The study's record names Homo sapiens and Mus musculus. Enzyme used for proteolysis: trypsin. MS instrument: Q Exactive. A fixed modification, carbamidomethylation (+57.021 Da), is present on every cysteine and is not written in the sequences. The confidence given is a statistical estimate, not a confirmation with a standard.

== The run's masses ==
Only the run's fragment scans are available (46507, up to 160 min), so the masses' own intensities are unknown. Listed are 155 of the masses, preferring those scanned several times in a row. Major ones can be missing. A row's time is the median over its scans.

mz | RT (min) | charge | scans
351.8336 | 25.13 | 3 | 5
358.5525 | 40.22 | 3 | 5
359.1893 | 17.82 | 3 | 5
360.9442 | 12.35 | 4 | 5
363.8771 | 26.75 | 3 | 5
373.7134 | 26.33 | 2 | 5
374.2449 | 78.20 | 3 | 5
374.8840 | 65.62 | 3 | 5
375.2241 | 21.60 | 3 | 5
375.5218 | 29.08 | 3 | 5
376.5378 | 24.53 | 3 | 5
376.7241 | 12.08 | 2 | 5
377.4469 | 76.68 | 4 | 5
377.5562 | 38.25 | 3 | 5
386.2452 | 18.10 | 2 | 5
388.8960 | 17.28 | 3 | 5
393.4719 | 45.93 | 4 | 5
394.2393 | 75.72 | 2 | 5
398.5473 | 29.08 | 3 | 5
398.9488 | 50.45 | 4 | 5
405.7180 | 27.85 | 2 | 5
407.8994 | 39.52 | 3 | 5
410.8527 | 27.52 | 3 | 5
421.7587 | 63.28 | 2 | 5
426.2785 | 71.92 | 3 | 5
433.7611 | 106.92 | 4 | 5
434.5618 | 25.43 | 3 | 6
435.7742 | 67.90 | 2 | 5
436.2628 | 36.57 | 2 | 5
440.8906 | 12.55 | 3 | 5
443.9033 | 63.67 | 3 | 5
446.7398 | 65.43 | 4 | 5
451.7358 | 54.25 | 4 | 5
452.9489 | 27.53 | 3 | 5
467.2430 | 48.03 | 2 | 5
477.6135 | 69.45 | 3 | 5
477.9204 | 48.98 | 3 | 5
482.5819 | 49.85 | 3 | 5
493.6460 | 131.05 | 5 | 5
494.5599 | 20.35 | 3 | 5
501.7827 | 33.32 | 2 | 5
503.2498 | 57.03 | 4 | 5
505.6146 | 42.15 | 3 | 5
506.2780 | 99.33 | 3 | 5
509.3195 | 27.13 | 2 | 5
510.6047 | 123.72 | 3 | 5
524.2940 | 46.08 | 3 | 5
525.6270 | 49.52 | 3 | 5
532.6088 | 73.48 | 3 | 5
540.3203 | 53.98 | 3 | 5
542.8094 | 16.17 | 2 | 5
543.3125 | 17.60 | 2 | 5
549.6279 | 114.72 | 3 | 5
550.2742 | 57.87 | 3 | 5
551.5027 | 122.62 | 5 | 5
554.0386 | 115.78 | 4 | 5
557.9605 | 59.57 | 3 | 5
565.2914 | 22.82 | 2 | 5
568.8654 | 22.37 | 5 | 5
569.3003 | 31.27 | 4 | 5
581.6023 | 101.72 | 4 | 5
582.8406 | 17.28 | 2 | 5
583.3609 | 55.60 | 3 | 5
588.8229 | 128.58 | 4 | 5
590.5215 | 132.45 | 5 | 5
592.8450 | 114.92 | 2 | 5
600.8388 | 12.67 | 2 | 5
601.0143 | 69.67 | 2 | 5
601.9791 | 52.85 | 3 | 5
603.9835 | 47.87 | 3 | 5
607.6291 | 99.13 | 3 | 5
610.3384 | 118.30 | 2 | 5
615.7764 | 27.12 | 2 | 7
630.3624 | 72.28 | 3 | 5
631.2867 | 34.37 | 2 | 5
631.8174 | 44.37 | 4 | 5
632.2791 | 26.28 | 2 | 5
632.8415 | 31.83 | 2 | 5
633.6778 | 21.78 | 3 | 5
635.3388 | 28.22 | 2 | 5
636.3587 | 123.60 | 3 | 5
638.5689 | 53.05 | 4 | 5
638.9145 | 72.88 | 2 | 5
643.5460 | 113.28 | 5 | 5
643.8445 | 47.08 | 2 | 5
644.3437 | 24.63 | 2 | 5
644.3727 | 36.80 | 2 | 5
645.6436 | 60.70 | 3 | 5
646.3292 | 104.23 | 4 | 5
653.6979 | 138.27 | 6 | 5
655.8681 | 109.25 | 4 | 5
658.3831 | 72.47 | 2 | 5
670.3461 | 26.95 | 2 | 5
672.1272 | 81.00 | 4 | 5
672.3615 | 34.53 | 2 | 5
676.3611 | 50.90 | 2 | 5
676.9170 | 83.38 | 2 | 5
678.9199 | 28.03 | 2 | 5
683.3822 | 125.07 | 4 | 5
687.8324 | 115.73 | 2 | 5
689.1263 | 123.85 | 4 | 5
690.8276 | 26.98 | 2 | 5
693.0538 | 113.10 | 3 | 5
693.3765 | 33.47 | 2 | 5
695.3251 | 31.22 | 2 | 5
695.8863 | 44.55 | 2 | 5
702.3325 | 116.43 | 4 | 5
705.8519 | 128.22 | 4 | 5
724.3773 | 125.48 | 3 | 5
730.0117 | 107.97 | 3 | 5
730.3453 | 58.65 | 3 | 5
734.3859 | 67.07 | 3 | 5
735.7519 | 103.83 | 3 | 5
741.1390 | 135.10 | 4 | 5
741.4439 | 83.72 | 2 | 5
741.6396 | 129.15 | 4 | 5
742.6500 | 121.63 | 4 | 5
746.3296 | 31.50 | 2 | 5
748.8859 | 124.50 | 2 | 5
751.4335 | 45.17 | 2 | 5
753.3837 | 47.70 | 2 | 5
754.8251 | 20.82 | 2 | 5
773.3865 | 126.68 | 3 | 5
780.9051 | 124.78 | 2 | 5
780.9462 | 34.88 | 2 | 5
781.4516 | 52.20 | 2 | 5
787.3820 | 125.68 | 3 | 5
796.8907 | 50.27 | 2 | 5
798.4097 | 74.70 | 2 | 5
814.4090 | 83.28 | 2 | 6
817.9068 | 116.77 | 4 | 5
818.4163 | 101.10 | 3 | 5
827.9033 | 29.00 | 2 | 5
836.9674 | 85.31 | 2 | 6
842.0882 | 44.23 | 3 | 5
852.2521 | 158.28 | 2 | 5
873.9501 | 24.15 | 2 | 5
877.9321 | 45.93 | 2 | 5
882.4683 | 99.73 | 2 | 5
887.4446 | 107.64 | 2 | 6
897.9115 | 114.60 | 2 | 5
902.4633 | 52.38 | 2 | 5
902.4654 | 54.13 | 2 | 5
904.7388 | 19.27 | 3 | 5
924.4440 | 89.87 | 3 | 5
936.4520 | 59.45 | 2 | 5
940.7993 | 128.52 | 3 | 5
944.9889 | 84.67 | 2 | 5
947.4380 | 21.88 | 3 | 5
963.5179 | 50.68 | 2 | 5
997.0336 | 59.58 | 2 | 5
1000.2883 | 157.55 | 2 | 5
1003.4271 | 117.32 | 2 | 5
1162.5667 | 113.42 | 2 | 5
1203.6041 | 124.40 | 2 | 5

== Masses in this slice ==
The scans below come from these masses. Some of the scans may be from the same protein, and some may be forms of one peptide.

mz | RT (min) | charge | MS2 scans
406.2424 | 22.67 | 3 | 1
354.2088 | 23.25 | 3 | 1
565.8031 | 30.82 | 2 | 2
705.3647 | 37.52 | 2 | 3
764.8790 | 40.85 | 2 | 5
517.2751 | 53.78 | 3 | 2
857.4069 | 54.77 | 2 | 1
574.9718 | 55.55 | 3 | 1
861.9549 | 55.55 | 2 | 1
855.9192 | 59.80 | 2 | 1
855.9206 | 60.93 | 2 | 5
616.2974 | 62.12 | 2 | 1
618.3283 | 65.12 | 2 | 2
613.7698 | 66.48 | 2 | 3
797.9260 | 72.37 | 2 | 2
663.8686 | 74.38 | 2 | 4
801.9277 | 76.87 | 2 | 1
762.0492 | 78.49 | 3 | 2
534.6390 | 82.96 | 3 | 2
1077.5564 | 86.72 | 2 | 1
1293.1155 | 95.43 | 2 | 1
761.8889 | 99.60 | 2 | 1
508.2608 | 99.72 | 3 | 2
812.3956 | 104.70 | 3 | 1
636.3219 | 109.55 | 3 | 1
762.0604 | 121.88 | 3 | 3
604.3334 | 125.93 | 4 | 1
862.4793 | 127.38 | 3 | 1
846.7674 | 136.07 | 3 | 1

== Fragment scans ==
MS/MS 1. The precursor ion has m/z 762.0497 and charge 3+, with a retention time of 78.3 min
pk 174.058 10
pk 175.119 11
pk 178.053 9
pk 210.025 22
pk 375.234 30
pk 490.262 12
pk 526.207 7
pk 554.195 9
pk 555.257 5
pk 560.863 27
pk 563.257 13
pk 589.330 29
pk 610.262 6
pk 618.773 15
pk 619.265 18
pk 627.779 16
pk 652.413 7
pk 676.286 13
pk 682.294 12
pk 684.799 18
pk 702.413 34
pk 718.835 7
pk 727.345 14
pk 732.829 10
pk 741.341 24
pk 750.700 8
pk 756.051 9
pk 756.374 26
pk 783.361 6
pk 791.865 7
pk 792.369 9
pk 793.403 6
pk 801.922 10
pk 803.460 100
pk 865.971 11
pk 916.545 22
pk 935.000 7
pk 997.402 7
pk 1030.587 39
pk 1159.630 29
Peptide candidates:
1) [+42.0106]-MENHKSNNKENITIVDISR: 0.99
Protein: Transmembrane protein 126A (TMEM126A, Q9H061)
Annotation:
* 175.119 = y1
* 375.234 = y3
* 490.262 = y4
* 589.330 = y5
* 702.413 = y6
* 803.460 = y7
* 916.545 = y8
* 1030.587 = y9
* 1159.630 = y10
* 801.922 = y14^2
* 865.971 = y15^2
* 174.058 = b1
* 682.294 = b5
* 563.257 = b9^2
* 627.779 = b10^2
* 684.799 = b11^2
* 741.341 = b12^2
* 791.865 = b13^2
* 793.403 = y14-NH3^2
* 618.773 = b10-H2O^2
* 619.265 = b10-NH3^2
* 676.286 = b11-NH3^2
* 732.829 = b12-NH3^2
* 756.051 = precursor-H2O^3
* 756.374 = precursor-NH3^3
* 792.369 = b13^2 isotope

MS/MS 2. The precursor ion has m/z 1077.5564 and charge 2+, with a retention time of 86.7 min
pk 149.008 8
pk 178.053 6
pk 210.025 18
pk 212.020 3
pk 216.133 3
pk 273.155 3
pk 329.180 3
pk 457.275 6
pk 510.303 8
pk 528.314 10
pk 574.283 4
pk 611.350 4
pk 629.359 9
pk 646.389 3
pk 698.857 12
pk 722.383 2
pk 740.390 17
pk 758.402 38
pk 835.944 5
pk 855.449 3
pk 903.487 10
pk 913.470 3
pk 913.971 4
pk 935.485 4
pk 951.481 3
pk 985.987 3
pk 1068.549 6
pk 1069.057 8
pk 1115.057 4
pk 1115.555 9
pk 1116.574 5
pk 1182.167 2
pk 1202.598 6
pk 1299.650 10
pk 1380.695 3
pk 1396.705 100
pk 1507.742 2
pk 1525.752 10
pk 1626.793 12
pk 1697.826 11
Peptide candidates:
1) ALGSKATEPPSPDAGELSLASR: 0.90
Protein: ATP-dependent RNA helicase SUPV3L1, mitochondrial (SUPV3L1, Q8IYB8)
Annotation:
* 646.389 = y6
* 903.487 = y9
* 1115.555 = y11
* 1202.598 = y12
* 1299.650 = y13
* 1396.705 = y14
* 698.857 = y14^2
* 1525.752 = y15
* 1626.793 = y16
* 1697.826 = y17
* 913.470 = y18^2
* 329.180 = b4
* 457.275 = b5
* 528.314 = b6
* 629.359 = b7
* 758.402 = b8
* 855.449 = b9
* 1507.742 = y15-H2O
* 510.303 = b6-H2O
* 611.350 = b7-H2O
* 740.390 = b8-H2O
* 935.485 = b10-NH3
* 1068.549 = precursor-H2O^2
* 216.133 = internal SK
* 273.155 = internal GSK
* 913.971 = y18^2 isotope
* 1069.057 = precursor-H2O^2 isotope

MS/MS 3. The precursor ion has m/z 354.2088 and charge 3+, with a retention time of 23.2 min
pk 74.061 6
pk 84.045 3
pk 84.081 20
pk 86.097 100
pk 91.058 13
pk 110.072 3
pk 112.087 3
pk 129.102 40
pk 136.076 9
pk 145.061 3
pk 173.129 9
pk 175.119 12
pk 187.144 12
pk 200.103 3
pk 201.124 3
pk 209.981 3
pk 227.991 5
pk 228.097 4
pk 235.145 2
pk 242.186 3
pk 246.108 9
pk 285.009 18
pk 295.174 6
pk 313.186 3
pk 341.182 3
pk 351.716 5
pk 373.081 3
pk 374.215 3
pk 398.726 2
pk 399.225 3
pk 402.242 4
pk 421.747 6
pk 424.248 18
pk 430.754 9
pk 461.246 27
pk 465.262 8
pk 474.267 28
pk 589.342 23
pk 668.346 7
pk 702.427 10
Peptide candidates:
1) LSGTLKSQAR: 0.99
Protein: ATP-dependent RNA helicase SUPV3L1, mitochondrial (SUPV3L1, Q8IYB8)
Annotation:
* 175.119 = y1
* 374.215 = y3
* 461.246 = y4
* 589.342 = y5
* 295.174 = y5^2
* 702.427 = y6
* 351.716 = y6^2
* 402.242 = y7^2
* 430.754 = y8^2
* 474.267 = y9^2
* 201.124 = b2
* 421.747 = y8-H2O^2
* 465.262 = y9-H2O^2
* 341.182 = b4-H2O
* 399.225 = b8-H2O^2
* 173.129 = a2
* 145.061 = internal SG
* 200.103 = internal QA
* 228.097 = internal SGT-H2O
* 242.186 = internal LK
* 246.108 = internal SGT
* 74.061 = T immonium
* 84.045 = Q-NH3 immonium
* 84.081 = K-NH3 immonium
* 86.097 = L/I immonium
* 112.087 = R-NH3 immonium

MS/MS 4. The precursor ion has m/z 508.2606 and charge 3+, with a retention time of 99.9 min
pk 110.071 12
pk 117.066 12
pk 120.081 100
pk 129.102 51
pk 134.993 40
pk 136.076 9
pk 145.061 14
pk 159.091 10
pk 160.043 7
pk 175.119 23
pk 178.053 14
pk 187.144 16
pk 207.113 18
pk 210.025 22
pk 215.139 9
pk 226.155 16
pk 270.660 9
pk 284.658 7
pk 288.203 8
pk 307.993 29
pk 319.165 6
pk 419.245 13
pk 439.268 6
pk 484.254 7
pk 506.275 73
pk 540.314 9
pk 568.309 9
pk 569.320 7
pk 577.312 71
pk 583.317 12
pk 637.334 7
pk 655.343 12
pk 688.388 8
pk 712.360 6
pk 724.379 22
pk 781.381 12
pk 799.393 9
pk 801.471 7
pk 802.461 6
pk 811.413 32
Peptide candidates:
1) GSPKNVESFASMLR: 0.99
Protein: Small ribosomal subunit protein bS1m (MRPS28, Q9Y2Q9)
Annotation:
* 175.119 = y1
* 288.203 = y2
* 419.245 = y3
* 506.275 = y4
* 577.312 = y5
* 724.379 = y6
* 811.413 = y7
* 145.061 = b2
* 484.254 = b5
* 583.317 = b6
* 712.360 = b7
* 799.393 = b8
* 781.381 = b8-H2O
* 117.066 = a2
* 226.155 = internal PK
* 439.268 = internal PKNV
* 568.309 = internal PKNVE
* 655.343 = internal PKNVES
* 120.081 = F immonium

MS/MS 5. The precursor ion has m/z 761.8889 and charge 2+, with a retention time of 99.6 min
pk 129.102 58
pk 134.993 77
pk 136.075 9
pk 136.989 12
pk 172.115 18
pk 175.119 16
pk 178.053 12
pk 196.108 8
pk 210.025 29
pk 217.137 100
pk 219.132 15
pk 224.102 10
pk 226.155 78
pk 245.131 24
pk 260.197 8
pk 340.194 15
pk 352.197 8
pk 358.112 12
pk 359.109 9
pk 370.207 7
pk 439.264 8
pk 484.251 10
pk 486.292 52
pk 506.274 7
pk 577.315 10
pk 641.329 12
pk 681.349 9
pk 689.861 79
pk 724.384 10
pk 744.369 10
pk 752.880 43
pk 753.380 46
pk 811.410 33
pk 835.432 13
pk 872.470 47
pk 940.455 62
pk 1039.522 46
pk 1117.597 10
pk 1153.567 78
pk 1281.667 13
Same neutral mass as scan 4, at another charge and at about the same time. Recurring here: scan 4's b5, y1, y4, y5, y6 and y7.
Peptide candidates:
1) GSPKNVESFASMLR: 0.99
Protein: Small ribosomal subunit protein bS1m (MRPS28, Q9Y2Q9)
Annotation:
* 175.119 = y1
* 506.274 = y4
* 577.315 = y5
* 724.384 = y6
* 811.410 = y7
* 940.455 = y8
* 1039.522 = y9
* 1153.567 = y10
* 1281.667 = y11
* 641.329 = y11^2
* 689.861 = y12^2
* 370.207 = b4
* 484.251 = b5
* 681.349 = y12-NH3^2
* 224.102 = b3-H2O
* 352.197 = b4-H2O
* 752.880 = precursor-H2O^2
* 753.380 = precursor-NH3^2
* 217.137 = internal ML-CO
* 226.155 = internal PK
* 245.131 = internal ML
* 439.264 = internal PKNV

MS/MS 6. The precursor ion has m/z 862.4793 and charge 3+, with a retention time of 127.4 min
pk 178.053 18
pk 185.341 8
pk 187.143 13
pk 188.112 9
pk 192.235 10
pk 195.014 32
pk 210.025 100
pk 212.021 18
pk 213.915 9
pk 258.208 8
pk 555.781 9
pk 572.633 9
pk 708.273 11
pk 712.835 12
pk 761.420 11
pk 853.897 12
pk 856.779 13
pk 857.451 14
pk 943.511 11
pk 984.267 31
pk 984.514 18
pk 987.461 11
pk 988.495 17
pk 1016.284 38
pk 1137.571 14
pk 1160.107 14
Peptide candidates: unassigned

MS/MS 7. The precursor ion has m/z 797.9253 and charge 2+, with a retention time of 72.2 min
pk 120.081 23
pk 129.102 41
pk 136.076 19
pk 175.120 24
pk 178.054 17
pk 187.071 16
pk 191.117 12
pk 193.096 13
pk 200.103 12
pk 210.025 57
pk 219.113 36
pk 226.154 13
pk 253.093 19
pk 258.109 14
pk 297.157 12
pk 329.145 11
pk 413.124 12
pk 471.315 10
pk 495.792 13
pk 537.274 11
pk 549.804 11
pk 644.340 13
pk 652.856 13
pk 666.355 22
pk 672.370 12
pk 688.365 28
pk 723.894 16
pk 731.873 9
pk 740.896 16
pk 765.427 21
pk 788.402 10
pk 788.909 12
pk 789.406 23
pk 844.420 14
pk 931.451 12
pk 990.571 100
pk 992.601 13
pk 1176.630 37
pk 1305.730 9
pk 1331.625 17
Peptide candidates: no peptide assigned

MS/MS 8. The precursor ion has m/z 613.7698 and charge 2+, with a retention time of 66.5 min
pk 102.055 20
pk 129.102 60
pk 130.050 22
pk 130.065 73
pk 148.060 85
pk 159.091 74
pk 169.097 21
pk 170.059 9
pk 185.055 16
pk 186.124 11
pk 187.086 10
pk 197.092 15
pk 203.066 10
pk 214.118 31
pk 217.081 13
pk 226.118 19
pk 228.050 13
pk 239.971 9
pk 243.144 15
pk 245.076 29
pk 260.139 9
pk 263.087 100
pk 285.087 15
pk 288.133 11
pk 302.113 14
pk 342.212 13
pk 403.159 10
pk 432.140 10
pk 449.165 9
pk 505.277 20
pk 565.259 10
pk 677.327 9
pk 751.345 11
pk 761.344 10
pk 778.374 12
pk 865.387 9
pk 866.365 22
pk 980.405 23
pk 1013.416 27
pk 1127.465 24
Peptide candidates:
1) VNKYGDTWDE: 0.99
Protein: OCIA domain-containing protein 1 (OCIAD1, Q9NX40)
Annotation:
* 148.060 = y1
* 263.087 = y2
* 449.165 = y3
* 1013.416 = y8
* 1127.465 = y9
* 214.118 = b2
* 342.212 = b3
* 505.277 = b4
* 677.327 = b6
* 778.374 = b7
* 130.050 = y1-H2O
* 245.076 = y2-H2O
* 197.092 = b2-NH3
* 761.344 = b7-NH3
* 186.124 = a2
* 217.081 = internal DT
* 243.144 = internal NK
* 260.139 = internal TW-CO
* 288.133 = internal TW
* 302.113 = internal WD
* 403.159 = internal DTW
* 102.055 = E immonium
* 159.091 = W immonium

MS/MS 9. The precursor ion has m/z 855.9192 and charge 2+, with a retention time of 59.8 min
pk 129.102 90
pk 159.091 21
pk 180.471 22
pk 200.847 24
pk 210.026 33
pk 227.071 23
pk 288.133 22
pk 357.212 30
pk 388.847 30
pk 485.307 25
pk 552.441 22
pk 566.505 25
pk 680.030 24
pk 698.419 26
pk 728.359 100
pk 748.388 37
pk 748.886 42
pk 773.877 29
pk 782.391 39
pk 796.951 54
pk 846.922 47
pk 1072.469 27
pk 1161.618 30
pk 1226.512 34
Peptide candidates:
1) KEVKVNKYGDTWDE: 0.90
Protein: OCIA domain-containing protein 1 (OCIAD1, Q9NX40)
Annotation:
* 357.212 = b3
* 485.307 = b4
* 698.419 = b6
* 1161.618 = b10
* 782.391 = b13^2
* 773.877 = b13-NH3^2
* 159.091 = W immonium

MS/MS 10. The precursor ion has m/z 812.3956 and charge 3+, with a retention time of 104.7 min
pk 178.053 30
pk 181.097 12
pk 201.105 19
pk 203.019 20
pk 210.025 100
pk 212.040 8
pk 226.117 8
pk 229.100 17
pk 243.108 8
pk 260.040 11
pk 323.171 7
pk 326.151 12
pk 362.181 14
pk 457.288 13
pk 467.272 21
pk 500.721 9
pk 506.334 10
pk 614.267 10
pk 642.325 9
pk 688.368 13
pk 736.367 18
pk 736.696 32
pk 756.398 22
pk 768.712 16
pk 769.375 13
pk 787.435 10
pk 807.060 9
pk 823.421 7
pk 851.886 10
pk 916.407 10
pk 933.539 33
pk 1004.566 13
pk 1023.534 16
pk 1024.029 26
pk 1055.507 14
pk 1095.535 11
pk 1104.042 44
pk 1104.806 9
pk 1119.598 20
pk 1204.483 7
Peptide candidates:
1) MPPPQAFTCNTADAPSKDIFVK: 0.90
Protein: Mitochondrial Rho GTPase 1 (RHOT1, Q8IXI2)
Annotation:
* 506.334 = y4
* 933.539 = y8
* 467.272 = y8^2
* 1004.566 = y9
* 1119.598 = y10
* 1055.507 = y19^2
* 1104.042 = y20^2
* 736.367 = y20^3
* 768.712 = y21^3
* 229.100 = b2
* 326.151 = b3
* 769.375 = b7
* 1095.535 = y20-NH3^2
* 201.105 = a2
* 323.171 = internal PPQ
* 642.325 = internal PPQAFT
* 688.368 = internal PSKDIF
* 736.696 = y20^3 isotope

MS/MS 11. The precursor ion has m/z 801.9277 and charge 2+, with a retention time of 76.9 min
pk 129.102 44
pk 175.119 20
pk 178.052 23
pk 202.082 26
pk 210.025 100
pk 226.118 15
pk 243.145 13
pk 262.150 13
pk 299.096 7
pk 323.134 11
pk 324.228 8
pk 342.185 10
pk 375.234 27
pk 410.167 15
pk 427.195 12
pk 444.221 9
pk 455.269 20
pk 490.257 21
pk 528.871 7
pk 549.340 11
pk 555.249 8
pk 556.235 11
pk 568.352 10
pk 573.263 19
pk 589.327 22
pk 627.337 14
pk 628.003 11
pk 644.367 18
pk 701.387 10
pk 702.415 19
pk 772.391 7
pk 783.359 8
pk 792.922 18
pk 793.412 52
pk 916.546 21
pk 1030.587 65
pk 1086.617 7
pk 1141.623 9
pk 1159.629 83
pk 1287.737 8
Against scan 1, this peptide measures about 681.29 Da lighter. Shared peaks include that scan's y1, y3, y4, y5, y6, y8, y9 and y10.
Peptide candidates:
1) SNNKENITIVDISR: 0.99
Protein: Transmembrane protein 126A (TMEM126A, Q9H061)
Annotation:
* 175.119 = y1
* 262.150 = y2
* 375.234 = y3
* 490.257 = y4
* 589.327 = y5
* 702.415 = y6
* 916.546 = y8
* 1030.587 = y9
* 1159.629 = y10
* 1287.737 = y11
* 644.367 = y11^2
* 701.387 = y12^2
* 202.082 = b2
* 444.221 = b4
* 573.263 = b5
* 1141.623 = y10-H2O
* 299.096 = b3-NH3
* 427.195 = b4-NH3
* 555.249 = b5-H2O
* 556.235 = b5-NH3
* 783.359 = b7-NH3
* 792.922 = precursor-H2O^2
* 793.412 = precursor-NH3^2
* 243.145 = internal NK

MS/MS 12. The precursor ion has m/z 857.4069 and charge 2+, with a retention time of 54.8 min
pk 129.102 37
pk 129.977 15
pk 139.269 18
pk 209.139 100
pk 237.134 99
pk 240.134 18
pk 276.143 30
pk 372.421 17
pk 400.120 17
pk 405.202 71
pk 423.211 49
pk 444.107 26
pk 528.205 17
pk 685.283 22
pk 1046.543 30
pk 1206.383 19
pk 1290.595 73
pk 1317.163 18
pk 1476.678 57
Peptide candidates:
1) HVWPEDCEQKVSAK selected as M+1: 0.60
Protein: Threonine synthase-like 1 (THNSL1, Q8IYQ7), if the peptide is right
Annotation:
* 1290.595 = y11
* 1476.678 = y12
* 237.134 = b2
* 423.211 = b3
* 129.102 = y1-H2O
* 405.202 = b3-H2O
* 209.139 = a2

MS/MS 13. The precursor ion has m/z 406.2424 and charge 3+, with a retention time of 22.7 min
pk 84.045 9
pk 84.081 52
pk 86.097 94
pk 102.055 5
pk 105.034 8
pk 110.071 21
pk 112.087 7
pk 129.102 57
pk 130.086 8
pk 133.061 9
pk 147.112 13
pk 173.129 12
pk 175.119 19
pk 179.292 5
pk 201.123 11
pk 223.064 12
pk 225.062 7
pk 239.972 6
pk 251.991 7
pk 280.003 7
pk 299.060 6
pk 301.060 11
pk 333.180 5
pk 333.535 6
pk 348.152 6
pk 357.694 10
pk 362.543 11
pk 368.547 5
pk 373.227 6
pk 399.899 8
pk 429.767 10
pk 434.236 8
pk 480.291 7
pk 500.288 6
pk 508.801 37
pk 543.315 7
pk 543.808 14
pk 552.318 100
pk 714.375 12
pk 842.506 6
Compared with scan 3, this peptide measures about 156.10 Da heavier. Recurring here: scan 3's b2 and y1. Shifted by that mass, divided by the ion's charge: scan 3's y5^2 to 373.227 (y6^2 here), y6^2 to 429.767 (y7^2 here), y7^2 to 480.291 (y8^2 here), y8^2 to 508.801 (y9^2 here), y9^2 to 552.318 (y10^2 here).
Peptide candidates:
1) LSGTLKSQARR: 0.99
Protein: ATP-dependent RNA helicase SUPV3L1, mitochondrial (SUPV3L1, Q8IYB8)
Annotation:
* 175.119 = y1
* 373.227 = y6^2
* 429.767 = y7^2
* 480.291 = y8^2
* 508.801 = y9^2
* 552.318 = y10^2
* 368.547 = y10^3
* 201.123 = b2
* 500.288 = y9-NH3^2
* 543.315 = y10-H2O^2
* 543.808 = y10-NH3^2
* 173.129 = a2
* 84.045 = Q-NH3 immonium
* 84.081 = K-NH3 immonium
* 86.097 = L/I immonium
* 112.087 = R-NH3 immonium

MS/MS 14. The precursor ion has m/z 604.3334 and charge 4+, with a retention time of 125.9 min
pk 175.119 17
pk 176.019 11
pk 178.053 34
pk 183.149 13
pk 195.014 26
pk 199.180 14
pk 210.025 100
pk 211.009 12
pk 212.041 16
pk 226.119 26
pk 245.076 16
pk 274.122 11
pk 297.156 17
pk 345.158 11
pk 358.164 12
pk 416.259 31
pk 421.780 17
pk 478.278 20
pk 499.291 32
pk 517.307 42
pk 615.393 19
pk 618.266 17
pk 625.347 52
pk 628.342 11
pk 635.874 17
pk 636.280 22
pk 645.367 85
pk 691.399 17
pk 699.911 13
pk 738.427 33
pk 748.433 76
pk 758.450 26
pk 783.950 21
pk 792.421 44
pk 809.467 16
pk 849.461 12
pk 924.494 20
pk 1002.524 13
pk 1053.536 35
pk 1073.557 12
Peptide candidates:
1) ICFNTPLAPQALEDVKNVVRK selected as M+2: 0.90
Protein: Mitochondrial Rho GTPase 1 (RHOT1, Q8IXI2)
Annotation:
* 615.393 = y5
* 421.780 = y7^2
* 635.874 = y11^2
* 699.911 = y12^2
* 748.433 = y13^2
* 499.291 = y13^3
* 783.950 = y14^2
* 274.122 = b2
* 636.280 = b5
* 691.399 = y12-NH3^2
* 618.266 = b5-H2O
* 297.156 = internal APQ

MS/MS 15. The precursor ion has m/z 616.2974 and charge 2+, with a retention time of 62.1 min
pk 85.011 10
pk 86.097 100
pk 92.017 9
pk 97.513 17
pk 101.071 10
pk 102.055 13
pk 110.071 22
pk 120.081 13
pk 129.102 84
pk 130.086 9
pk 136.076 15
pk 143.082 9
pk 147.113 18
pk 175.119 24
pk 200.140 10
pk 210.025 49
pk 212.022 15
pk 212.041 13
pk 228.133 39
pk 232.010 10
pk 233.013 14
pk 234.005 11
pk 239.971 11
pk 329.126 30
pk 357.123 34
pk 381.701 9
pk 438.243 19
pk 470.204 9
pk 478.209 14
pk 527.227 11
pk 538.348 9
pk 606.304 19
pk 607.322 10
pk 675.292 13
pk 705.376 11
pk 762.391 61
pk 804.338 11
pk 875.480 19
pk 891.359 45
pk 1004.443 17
Peptide candidates:
1) CN[-17.0265]VIGVKNCGK: 0.75
Protein: Mitochondrial Rho GTPase 1 (RHOT1, Q8IXI2), if the peptide is right
Annotation:
* 147.113 = y1
* 478.209 = y4
* 606.304 = y5
* 705.376 = y6
* 762.391 = y7
* 381.701 = y7^2
* 875.480 = y8
* 438.243 = y8^2
* 357.123 = b3
* 470.204 = b4
* 527.227 = b5
* 129.102 = y1-H2O
* 130.086 = y1-NH3
* 329.126 = a3
* 86.097 = L/I immonium

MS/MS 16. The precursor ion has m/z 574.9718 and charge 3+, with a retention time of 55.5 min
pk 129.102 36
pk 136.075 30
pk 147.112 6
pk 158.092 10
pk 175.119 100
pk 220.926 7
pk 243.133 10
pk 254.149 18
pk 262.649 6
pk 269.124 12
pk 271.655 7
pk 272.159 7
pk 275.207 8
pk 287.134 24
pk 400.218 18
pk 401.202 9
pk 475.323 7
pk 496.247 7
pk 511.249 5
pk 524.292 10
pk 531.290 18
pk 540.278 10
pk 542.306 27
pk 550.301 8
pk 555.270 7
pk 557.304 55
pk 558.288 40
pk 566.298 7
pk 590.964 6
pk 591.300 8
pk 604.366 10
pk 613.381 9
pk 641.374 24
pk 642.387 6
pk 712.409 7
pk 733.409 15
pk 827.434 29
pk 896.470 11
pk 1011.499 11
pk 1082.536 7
Peptide candidates:
1) VRQASVADYEETVKK: 0.99
Protein: Alpha-aminoadipic semialdehyde dehydrogenase (ALDH7A1, P49419)
Annotation:
* 147.112 = y1
* 275.207 = y2
* 475.323 = y4
* 604.366 = y5
* 733.409 = y6
* 896.470 = y7
* 1011.499 = y8
* 1082.536 = y9
* 591.300 = y10^2
* 542.306 = b5
* 271.655 = b5^2
* 641.374 = b6
* 712.409 = b7
* 827.434 = b8
* 129.102 = y1-H2O
* 524.292 = b5-H2O
* 262.649 = b5-H2O^2
* 613.381 = a6
* 269.124 = internal QAS-H2O
* 287.134 = internal QAS
* 136.075 = Y immonium

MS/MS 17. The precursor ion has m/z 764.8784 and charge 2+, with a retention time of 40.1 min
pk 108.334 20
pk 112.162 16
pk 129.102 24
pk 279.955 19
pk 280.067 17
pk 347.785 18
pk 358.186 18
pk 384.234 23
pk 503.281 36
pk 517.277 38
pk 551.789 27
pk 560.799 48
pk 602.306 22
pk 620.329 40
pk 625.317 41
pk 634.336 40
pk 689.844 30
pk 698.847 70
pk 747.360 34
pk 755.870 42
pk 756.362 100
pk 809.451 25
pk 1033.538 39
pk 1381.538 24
Peptide candidates:
1) KFMFEEPSRETK: 0.45
Protein: Coiled-coil domain-containing protein 7A (Ccdc7a, Q9D541, Mus musculus), if the peptide is right
Annotation:
* 620.329 = y5
* 129.102 = y1-H2O
* 755.870 = precursor-H2O^2
* 756.362 = precursor-NH3^2

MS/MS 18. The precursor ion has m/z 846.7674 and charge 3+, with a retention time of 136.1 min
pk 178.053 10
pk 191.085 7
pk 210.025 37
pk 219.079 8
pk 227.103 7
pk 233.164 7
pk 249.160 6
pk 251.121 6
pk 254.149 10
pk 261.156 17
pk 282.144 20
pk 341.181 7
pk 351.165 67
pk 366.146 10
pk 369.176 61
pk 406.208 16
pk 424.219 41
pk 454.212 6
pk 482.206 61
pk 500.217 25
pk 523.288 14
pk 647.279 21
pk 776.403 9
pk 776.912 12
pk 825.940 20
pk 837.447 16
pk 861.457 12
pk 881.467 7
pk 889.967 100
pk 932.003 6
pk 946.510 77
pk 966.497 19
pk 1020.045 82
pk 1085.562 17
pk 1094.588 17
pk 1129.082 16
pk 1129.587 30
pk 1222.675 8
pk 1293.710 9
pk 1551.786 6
Peptide candidates:
1) [-17.0265]-QAVSMFLGAVEEAKKEGGTVVYGGK: 0.99
Protein: Alpha-aminoadipic semialdehyde dehydrogenase (ALDH7A1, P49419)
Annotation:
* 261.156 = y3
* 424.219 = y4
* 523.288 = y5
* 837.447 = y9
* 966.497 = y10
* 1094.588 = y11
* 1222.675 = y12
* 1293.710 = y13
* 1551.786 = y15
* 776.403 = y15^2
* 825.940 = y16^2
* 861.457 = y17^2
* 889.967 = y18^2
* 946.510 = y19^2
* 1020.045 = y20^2
* 1085.562 = y21^2
* 1129.082 = y22^2
* 282.144 = b3
* 369.176 = b4
* 500.217 = b5
* 647.279 = b6
* 406.208 = y4-H2O
* 351.165 = b4-H2O
* 482.206 = b5-H2O
* 254.149 = a3
* 341.181 = a4
* 191.085 = internal SM-CO
* 219.079 = internal SM
* 366.146 = internal SMF
* 1129.587 = y22^2 isotope

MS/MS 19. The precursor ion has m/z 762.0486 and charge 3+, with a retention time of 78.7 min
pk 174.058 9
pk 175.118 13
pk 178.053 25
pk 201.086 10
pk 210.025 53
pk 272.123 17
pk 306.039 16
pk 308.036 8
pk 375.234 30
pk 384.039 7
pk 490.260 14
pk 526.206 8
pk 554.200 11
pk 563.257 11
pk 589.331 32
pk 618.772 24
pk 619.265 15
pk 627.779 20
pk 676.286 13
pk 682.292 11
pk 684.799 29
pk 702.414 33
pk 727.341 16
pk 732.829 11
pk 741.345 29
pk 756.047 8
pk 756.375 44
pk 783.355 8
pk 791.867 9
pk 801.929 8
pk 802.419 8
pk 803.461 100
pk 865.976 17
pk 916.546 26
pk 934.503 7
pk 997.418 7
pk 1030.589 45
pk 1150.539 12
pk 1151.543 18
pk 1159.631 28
The same precursor as scan 1 and at about the same time. Recurring here: scan 1's y5, y6, y7, y8, y9, y10, y14^2 and y15^2.
Peptide candidates:
1) [+42.0106]-MENHKSNNKENITIVDISR: 0.99
Protein: Transmembrane protein 126A (TMEM126A, Q9H061)
Annotation:
* 175.118 = y1
* 375.234 = y3
* 490.260 = y4
* 589.331 = y5
* 702.414 = y6
* 803.461 = y7
* 916.546 = y8
* 1030.589 = y9
* 1159.631 = y10
* 801.929 = y14^2
* 865.976 = y15^2
* 934.503 = y16^2
* 174.058 = b1
* 554.200 = b4
* 682.292 = b5
* 997.418 = b8
* 563.257 = b9^2
* 627.779 = b10^2
* 684.799 = b11^2
* 741.345 = b12^2
* 791.867 = b13^2
* 618.772 = b10-H2O^2
* 619.265 = b10-NH3^2
* 676.286 = b11-NH3^2
* 732.829 = b12-NH3^2
* 783.355 = b13-NH3^2
* 526.206 = a4
* 756.047 = precursor-H2O^3
* 756.375 = precursor-NH3^3

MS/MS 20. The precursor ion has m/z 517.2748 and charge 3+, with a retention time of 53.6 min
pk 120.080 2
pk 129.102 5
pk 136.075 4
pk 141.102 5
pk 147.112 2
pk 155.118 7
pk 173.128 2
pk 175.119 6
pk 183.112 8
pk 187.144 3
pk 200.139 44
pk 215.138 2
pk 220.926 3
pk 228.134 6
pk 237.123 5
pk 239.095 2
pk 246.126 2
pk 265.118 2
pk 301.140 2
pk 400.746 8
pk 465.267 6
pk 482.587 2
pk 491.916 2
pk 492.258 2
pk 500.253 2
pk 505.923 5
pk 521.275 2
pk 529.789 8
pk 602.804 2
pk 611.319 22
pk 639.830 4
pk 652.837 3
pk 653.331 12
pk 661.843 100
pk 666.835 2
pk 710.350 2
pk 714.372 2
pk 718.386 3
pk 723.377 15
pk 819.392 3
Peptide candidates:
1) NITYEELRNKNR: 0.99
Protein: OCIA domain-containing protein 1 (OCIAD1, Q9NX40)
Annotation:
* 175.119 = y1
* 400.746 = y6^2
* 465.267 = y7^2
* 529.789 = y8^2
* 611.319 = y9^2
* 661.843 = y10^2
* 718.386 = y11^2
* 228.134 = b2
* 521.275 = y8-NH3^2
* 602.804 = y9-NH3^2
* 652.837 = y10-H2O^2
* 653.331 = y10-NH3^2
* 200.139 = a2
* 187.144 = internal IT-CO
* 215.138 = internal IT
* 237.123 = internal TY-CO
* 265.118 = internal TY
* 136.075 = Y immonium

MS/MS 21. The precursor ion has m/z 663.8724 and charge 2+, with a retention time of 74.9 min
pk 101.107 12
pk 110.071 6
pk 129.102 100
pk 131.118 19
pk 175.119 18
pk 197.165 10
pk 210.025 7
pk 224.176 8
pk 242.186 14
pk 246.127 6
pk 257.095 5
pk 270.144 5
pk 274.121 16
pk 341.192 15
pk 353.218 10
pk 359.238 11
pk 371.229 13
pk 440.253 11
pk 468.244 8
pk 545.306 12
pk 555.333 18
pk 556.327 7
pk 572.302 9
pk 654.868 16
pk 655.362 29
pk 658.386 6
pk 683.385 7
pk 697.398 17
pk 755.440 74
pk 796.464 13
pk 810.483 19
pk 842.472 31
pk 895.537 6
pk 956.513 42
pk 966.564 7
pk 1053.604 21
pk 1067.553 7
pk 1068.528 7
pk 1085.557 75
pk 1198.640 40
Peptide candidates:
1) KLENSPLGEALR: 0.99
Protein: OCIA domain-containing protein 1 (OCIAD1, Q9NX40)
Annotation:
* 175.119 = y1
* 359.238 = y3
* 545.306 = y5
* 658.386 = y6
* 755.440 = y7
* 842.472 = y8
* 956.513 = y9
* 1085.557 = y10
* 1198.640 = y11
* 242.186 = b2
* 371.229 = b3
* 572.302 = b5
* 1067.553 = y10-H2O
* 1068.528 = y10-NH3
* 224.176 = b2-H2O
* 353.218 = b3-H2O
* 468.244 = b4-NH3
* 101.107 = a1
* 654.868 = precursor-H2O^2
* 655.362 = precursor-NH3^2
Likely interfering peptide: LCSGVLGTVVHGK [z=2] - b2 274.121, y3 341.192, y7 697.398, y8 810.483, y10 966.564, y11 1053.604

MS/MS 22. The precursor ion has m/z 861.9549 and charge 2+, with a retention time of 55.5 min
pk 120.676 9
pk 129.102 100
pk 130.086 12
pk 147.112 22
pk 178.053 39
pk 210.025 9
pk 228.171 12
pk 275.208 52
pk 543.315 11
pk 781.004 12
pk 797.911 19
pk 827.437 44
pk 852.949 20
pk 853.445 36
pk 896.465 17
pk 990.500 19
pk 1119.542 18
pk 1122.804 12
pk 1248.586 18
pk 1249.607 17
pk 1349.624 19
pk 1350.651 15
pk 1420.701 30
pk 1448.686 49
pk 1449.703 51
Same neutral mass as scan 16, at another charge and at about the same time. Shared peaks include scan 16's b8, y1, y2 and y7.
Peptide candidates:
1) VRQASVADYEETVKK: 0.99
Protein: Alpha-aminoadipic semialdehyde dehydrogenase (ALDH7A1, P49419)
Annotation:
* 147.112 = y1
* 275.208 = y2
* 896.465 = y7
* 827.437 = b8
* 990.500 = b9
* 1119.542 = b10
* 1248.586 = b11
* 1349.624 = b12
* 1448.686 = b13
* 129.102 = y1-H2O
* 130.086 = y1-NH3
* 1449.703 = y13-H2O
* 1420.701 = a13
* 852.949 = precursor-H2O^2
* 853.445 = precursor-NH3^2
* 228.171 = internal VK

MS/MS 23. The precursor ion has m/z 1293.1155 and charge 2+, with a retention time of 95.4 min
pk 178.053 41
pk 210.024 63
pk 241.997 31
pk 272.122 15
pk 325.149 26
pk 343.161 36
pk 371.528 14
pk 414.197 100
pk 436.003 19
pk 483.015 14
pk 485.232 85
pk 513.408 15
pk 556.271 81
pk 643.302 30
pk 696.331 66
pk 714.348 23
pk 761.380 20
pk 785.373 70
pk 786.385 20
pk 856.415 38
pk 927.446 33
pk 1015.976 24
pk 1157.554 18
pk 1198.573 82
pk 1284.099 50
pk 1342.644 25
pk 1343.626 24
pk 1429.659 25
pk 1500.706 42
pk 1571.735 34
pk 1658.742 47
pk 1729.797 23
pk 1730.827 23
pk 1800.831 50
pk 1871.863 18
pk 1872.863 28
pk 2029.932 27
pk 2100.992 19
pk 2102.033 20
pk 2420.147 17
Peptide candidates:
1) [+42.0106]-AASAAAASAAAASAASGSPGPGEGSAGGEKR: 0.99
Protein: Transcription intermediary factor 1-beta (TRIM28, Q13263)
Annotation:
* 761.380 = y8
* 1198.573 = y13
* 1342.644 = y15
* 1429.659 = y16
* 1500.706 = y17
* 1571.735 = y18
* 786.385 = y18^2
* 1658.742 = y19
* 1729.797 = y20
* 1800.831 = y21
* 1871.863 = y22
* 2029.932 = y24
* 2100.992 = y25
* 1157.554 = y28^2
* 272.122 = b3
* 343.161 = b4
* 414.197 = b5
* 485.232 = b6
* 556.271 = b7
* 643.302 = b8
* 714.348 = b9
* 785.373 = b10
* 856.415 = b11
* 927.446 = b12
* 325.149 = b4-H2O
* 696.331 = b9-H2O
* 1284.099 = precursor-H2O^2
* 1872.863 = y22 isotope

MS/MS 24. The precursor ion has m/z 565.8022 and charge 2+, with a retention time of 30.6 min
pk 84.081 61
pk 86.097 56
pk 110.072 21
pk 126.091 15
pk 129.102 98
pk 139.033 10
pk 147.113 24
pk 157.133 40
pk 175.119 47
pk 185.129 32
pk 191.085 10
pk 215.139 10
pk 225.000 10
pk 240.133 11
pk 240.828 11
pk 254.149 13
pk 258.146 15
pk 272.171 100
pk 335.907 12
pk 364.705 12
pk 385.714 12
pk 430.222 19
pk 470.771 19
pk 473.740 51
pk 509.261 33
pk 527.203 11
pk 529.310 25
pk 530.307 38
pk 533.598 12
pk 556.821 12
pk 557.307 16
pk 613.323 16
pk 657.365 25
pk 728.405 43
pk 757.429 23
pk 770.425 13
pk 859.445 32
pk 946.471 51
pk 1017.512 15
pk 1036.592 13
Peptide candidates:
1) LASMAQKEPR: 0.99
Protein: Threonine--tRNA ligase, mitochondrial (TARS2, Q9BW92)
Annotation:
* 175.119 = y1
* 272.171 = y2
* 529.310 = y4
* 657.365 = y5
* 728.405 = y6
* 364.705 = y6^2
* 946.471 = y8
* 473.740 = y8^2
* 1017.512 = y9
* 509.261 = y9^2
* 185.129 = b2
* 859.445 = b8
* 430.222 = b8^2
* 254.149 = b3-H2O
* 157.133 = a2
* 240.133 = internal KE-H2O
* 258.146 = internal KE
* 84.081 = K-NH3 immonium
* 86.097 = L/I immonium

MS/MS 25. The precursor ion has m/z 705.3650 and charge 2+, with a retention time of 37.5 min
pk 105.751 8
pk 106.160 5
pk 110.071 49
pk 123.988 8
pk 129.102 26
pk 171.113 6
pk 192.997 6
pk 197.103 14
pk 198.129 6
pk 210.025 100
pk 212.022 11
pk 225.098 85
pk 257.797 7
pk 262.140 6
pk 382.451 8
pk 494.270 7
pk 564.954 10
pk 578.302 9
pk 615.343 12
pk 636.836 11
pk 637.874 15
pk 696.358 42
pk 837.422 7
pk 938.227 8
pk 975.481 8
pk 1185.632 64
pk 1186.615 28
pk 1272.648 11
Peptide candidates:
1) HSPLTQMGPAKDK: 0.90
Protein: Small ribosomal subunit protein bS1m (MRPS28, Q9Y2Q9)
Annotation:
* 262.140 = y2
* 615.343 = y6
* 975.481 = y9
* 1185.632 = y11
* 1272.648 = y12
* 636.836 = y12^2
* 225.098 = b2
* 129.102 = y1-H2O
* 197.103 = a2
* 696.358 = precursor-H2O^2
* 110.071 = H immonium

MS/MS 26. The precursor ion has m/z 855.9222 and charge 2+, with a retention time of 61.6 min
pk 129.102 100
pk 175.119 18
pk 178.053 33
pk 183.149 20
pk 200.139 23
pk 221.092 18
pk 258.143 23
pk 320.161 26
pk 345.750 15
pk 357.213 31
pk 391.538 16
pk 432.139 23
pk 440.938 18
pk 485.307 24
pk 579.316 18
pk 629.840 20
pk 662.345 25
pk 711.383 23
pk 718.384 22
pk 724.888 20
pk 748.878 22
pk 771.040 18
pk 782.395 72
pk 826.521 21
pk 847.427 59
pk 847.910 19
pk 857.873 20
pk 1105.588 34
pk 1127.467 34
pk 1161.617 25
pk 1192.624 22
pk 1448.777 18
The same precursor as scan 9, but 2 min later. The peaks in common include that scan's b3, b4, b10 and b13^2.
Peptide candidates:
1) KEVKVNKYGDTWDE: 0.99
Protein: OCIA domain-containing protein 1 (OCIAD1, Q9NX40)
Annotation:
* 1127.467 = y9
* 258.143 = b2
* 357.213 = b3
* 485.307 = b4
* 826.521 = b7
* 1161.617 = b10
* 1448.777 = b12
* 724.888 = b12^2
* 782.395 = b13^2

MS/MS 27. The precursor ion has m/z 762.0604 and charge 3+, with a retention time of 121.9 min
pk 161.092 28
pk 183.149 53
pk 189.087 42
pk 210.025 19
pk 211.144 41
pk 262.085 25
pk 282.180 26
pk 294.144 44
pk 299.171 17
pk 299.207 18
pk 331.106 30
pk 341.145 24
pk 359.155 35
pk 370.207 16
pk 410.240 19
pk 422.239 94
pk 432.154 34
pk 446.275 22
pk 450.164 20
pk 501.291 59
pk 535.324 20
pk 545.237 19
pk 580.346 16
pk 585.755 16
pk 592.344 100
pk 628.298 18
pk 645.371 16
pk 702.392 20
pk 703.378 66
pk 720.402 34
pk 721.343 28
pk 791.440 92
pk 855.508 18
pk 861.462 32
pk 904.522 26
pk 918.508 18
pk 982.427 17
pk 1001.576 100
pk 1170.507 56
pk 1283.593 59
Peptide candidates:
1) STCTINYSKDLPLAQGIKFQ: 0.99
Protein: Alpha-aminoadipic semialdehyde dehydrogenase (ALDH7A1, P49419)
Annotation:
* 294.144 = y2
* 422.239 = y3
* 535.324 = y4
* 592.344 = y5
* 720.402 = y6
* 791.440 = y7
* 904.522 = y8
* 1001.576 = y9
* 501.291 = y9^2
* 861.462 = y15^2
* 189.087 = b2
* 450.164 = b4
* 1170.507 = b10
* 585.755 = b10^2
* 1283.593 = b11
* 703.378 = y6-NH3
* 331.106 = b3-H2O
* 432.154 = b4-H2O
* 545.237 = b5-H2O
* 161.092 = a2
* 183.149 = internal LP-CO
* 211.144 = internal LP
* 262.085 = internal TC
* 282.180 = internal PLA
* 299.171 = internal QGI
* 299.207 = internal GIK
* 370.207 = internal LAQG
* 410.240 = internal PLAQ
* 446.275 = internal GIKF
* 580.346 = internal PLAQGI

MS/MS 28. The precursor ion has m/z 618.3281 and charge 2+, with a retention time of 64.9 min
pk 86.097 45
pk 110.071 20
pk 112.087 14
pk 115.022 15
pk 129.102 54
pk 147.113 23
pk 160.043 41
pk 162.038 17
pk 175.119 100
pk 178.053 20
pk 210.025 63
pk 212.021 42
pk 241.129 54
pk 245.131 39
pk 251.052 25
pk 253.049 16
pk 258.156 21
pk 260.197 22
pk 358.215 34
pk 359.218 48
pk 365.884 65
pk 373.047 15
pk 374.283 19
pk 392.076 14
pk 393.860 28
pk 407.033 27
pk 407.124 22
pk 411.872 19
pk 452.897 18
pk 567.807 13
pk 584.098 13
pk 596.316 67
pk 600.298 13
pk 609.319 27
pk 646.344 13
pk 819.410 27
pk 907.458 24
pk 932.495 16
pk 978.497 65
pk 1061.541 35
Peptide candidates:
1) TRAGGFASALER: 0.99
Protein: Small ribosomal subunit protein bS1m (MRPS28, Q9Y2Q9)
Annotation:
* 175.119 = y1
* 646.344 = y6
* 907.458 = y9
* 978.497 = y10
* 567.807 = y11^2
* 258.156 = b2
* 819.410 = b9
* 932.495 = b10
* 1061.541 = b11
* 241.129 = b2-NH3
* 609.319 = precursor-H2O^2
* 86.097 = L/I immonium
* 112.087 = R-NH3 immonium

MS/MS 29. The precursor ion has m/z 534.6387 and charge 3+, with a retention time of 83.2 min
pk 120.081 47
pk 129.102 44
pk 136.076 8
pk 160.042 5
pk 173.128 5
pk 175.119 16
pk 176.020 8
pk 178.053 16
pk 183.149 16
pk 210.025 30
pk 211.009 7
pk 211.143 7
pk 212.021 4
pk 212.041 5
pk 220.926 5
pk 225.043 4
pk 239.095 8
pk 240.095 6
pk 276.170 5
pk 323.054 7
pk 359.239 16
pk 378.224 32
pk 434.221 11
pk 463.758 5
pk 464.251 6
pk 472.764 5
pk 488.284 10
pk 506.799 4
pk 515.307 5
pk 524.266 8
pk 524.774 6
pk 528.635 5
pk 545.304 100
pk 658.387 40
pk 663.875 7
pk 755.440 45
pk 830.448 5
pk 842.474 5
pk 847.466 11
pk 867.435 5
Relative to scan 21, the neutral mass is about 275.16 Da heavier. Shared peaks include scan 21's y1, y3, y5, y6, y7 and y8. Shifted by that mass: scan 21's b5 to 847.466 (b7 here).
Peptide candidates:
1) FKKLENSPLGEALR: 0.99
Protein: OCIA domain-containing protein 1 (OCIAD1, Q9NX40)
Annotation:
* 175.119 = y1
* 359.239 = y3
* 488.284 = y4
* 545.304 = y5
* 658.387 = y6
* 755.440 = y7
* 378.224 = y7^2
* 842.474 = y8
* 663.875 = y12^2
* 276.170 = b2
* 847.466 = b7
* 472.764 = b8^2
* 830.448 = b7-NH3
* 463.758 = b8-H2O^2
* 464.251 = b8-NH3^2
* 528.635 = precursor-H2O^3
* 183.149 = internal PL-CO
* 211.143 = internal PL
* 120.081 = F immonium

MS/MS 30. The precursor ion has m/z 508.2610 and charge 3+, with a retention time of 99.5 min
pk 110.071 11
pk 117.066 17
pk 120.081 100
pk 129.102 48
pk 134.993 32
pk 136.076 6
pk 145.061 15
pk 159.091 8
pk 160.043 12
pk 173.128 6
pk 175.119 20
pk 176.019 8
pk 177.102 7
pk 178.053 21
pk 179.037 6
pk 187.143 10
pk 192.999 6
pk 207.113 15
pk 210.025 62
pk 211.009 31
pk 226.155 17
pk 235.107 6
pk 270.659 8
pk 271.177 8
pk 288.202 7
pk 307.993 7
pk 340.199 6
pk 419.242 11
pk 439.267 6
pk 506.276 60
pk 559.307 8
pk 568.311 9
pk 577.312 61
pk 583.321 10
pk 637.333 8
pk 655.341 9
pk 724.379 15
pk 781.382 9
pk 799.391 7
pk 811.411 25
The same precursor as scan 4 and at about the same time. Recurring here: scan 4's b8, y1, y2, y3, y4, y5, y6 and y7.
Peptide candidates:
1) GSPKNVESFASMLR: 0.99
Protein: Small ribosomal subunit protein bS1m (MRPS28, Q9Y2Q9)
Annotation:
* 175.119 = y1
* 288.202 = y2
* 419.242 = y3
* 506.276 = y4
* 577.312 = y5
* 724.379 = y6
* 811.411 = y7
* 145.061 = b2
* 583.321 = b6
* 799.391 = b8
* 271.177 = y2-NH3
* 559.307 = y5-H2O
* 781.382 = b8-H2O
* 117.066 = a2
* 207.113 = internal SF-CO
* 226.155 = internal PK
* 235.107 = internal SF
* 340.199 = internal PKN
* 439.267 = internal PKNV
* 568.311 = internal PKNVE
* 655.341 = internal PKNVES
* 120.081 = F immonium

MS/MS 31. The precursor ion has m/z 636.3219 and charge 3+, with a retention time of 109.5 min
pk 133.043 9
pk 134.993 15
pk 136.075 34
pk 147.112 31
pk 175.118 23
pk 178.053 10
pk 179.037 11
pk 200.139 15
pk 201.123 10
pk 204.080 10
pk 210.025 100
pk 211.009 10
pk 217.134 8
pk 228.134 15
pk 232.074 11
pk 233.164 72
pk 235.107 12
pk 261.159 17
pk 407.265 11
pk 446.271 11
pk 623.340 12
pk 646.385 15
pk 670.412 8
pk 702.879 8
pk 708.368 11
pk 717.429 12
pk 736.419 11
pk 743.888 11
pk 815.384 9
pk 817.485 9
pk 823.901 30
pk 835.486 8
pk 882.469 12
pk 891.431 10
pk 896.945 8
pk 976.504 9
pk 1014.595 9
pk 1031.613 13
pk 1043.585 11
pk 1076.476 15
Peptide candidates:
1) FICASNQNHVLTDFIK: 0.99
Protein: Threonine synthase-like 1 (THNSL1, Q8IYQ7)
Annotation:
* 147.112 = y1
* 407.265 = y3
* 623.340 = y5
* 736.419 = y6
* 835.486 = y7
* 708.368 = y12^2
* 743.888 = y13^2
* 823.901 = y14^2
* 261.159 = b2
* 817.485 = y7-H2O
* 815.384 = b14-H2O^2
* 233.164 = a2
* 133.043 = C(cam) immonium

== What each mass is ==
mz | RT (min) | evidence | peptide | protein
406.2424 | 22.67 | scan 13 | LSGTLKSQARR | SUPV3L1
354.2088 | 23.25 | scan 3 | LSGTLKSQAR | SUPV3L1
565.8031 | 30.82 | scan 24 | LASMAQKEPR | TARS2
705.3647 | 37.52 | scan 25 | HSPLTQMGPAKDK | MRPS28
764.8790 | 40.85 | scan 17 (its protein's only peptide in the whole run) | KFMFEEPSRETK (only a guess) | Ccdc7a, if the peptide is right (rests on one peptide)
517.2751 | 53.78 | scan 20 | NITYEELRNKNR | OCIAD1
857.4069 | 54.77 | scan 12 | HVWPEDCEQKVSAK selected as M+1 (uncertain) | THNSL1, if the peptide is right
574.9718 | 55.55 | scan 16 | VRQASVADYEETVKK | ALDH7A1
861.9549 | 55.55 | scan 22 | VRQASVADYEETVKK | ALDH7A1
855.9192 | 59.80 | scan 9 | KEVKVNKYGDTWDE | OCIAD1
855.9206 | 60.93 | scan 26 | KEVKVNKYGDTWDE | OCIAD1
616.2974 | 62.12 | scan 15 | CN[-17.0265]VIGVKNCGK (uncertain) | RHOT1, if the peptide is right
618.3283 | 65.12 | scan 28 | TRAGGFASALER | MRPS28
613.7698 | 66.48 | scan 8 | VNKYGDTWDE | OCIAD1
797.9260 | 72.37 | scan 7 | no label | -
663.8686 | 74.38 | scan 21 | KLENSPLGEALR | OCIAD1
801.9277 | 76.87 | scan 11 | SNNKENITIVDISR | TMEM126A
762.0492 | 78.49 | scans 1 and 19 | [+42.0106]-MENHKSNNKENITIVDISR | TMEM126A
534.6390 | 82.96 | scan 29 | FKKLENSPLGEALR | OCIAD1
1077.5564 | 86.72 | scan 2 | ALGSKATEPPSPDAGELSLASR | SUPV3L1
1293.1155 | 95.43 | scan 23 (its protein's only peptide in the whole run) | [+42.0106]-AASAAAASAAAASAASGSPGPGEGSAGGEKR | TRIM28 (rests on one peptide)
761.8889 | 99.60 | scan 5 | GSPKNVESFASMLR | MRPS28
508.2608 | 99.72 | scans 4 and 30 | GSPKNVESFASMLR | MRPS28
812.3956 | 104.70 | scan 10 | MPPPQAFTCNTADAPSKDIFVK | RHOT1
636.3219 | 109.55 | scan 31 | FICASNQNHVLTDFIK | THNSL1
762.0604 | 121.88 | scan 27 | STCTINYSKDLPLAQGIKFQ | ALDH7A1
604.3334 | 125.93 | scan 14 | ICFNTPLAPQALEDVKNVVRK selected as M+2 | RHOT1
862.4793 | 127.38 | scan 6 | no label | -
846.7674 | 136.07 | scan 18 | [-17.0265]-QAVSMFLGAVEEAKKEGGTVVYGGK | ALDH7A1

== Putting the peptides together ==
- Scans 1, 11 and 19: 2 peptides of Transmembrane protein 126A (TMEM126A, Q9H061). These scans cover residues 1-19 of its 195 residues.
- Scans 2, 3 and 13: 3 peptides of ATP-dependent RNA helicase SUPV3L1, mitochondrial (SUPV3L1, Q8IYB8). These scans cover residues 699-709 and 715-736 of its 786 residues.
- Scans 4, 5, 25, 28 and 30: 3 peptides of Small ribosomal subunit protein bS1m (MRPS28, Q9Y2Q9). These scans cover residues 47-58 and 72-98 of its 187 residues.
- Scans 8, 9, 20, 21, 26 and 29: 5 peptides of OCIA domain-containing protein 1 (OCIAD1, Q9NX40). These scans cover residues 102-115, 196-207 and 232-245 of its 245 residues.
- Scans 10 and 14: 2 peptides of Mitochondrial Rho GTPase 1 (RHOT1, Q8IXI2). These scans cover residues 215-235 and 551-572 of its 618 residues. Scan 15 may belong here too.
- Scans 16, 18, 22 and 27: 3 peptides of Alpha-aminoadipic semialdehyde dehydrogenase (ALDH7A1, P49419). These scans cover residues 80-94, 376-400 and 520-539 of its 539 residues.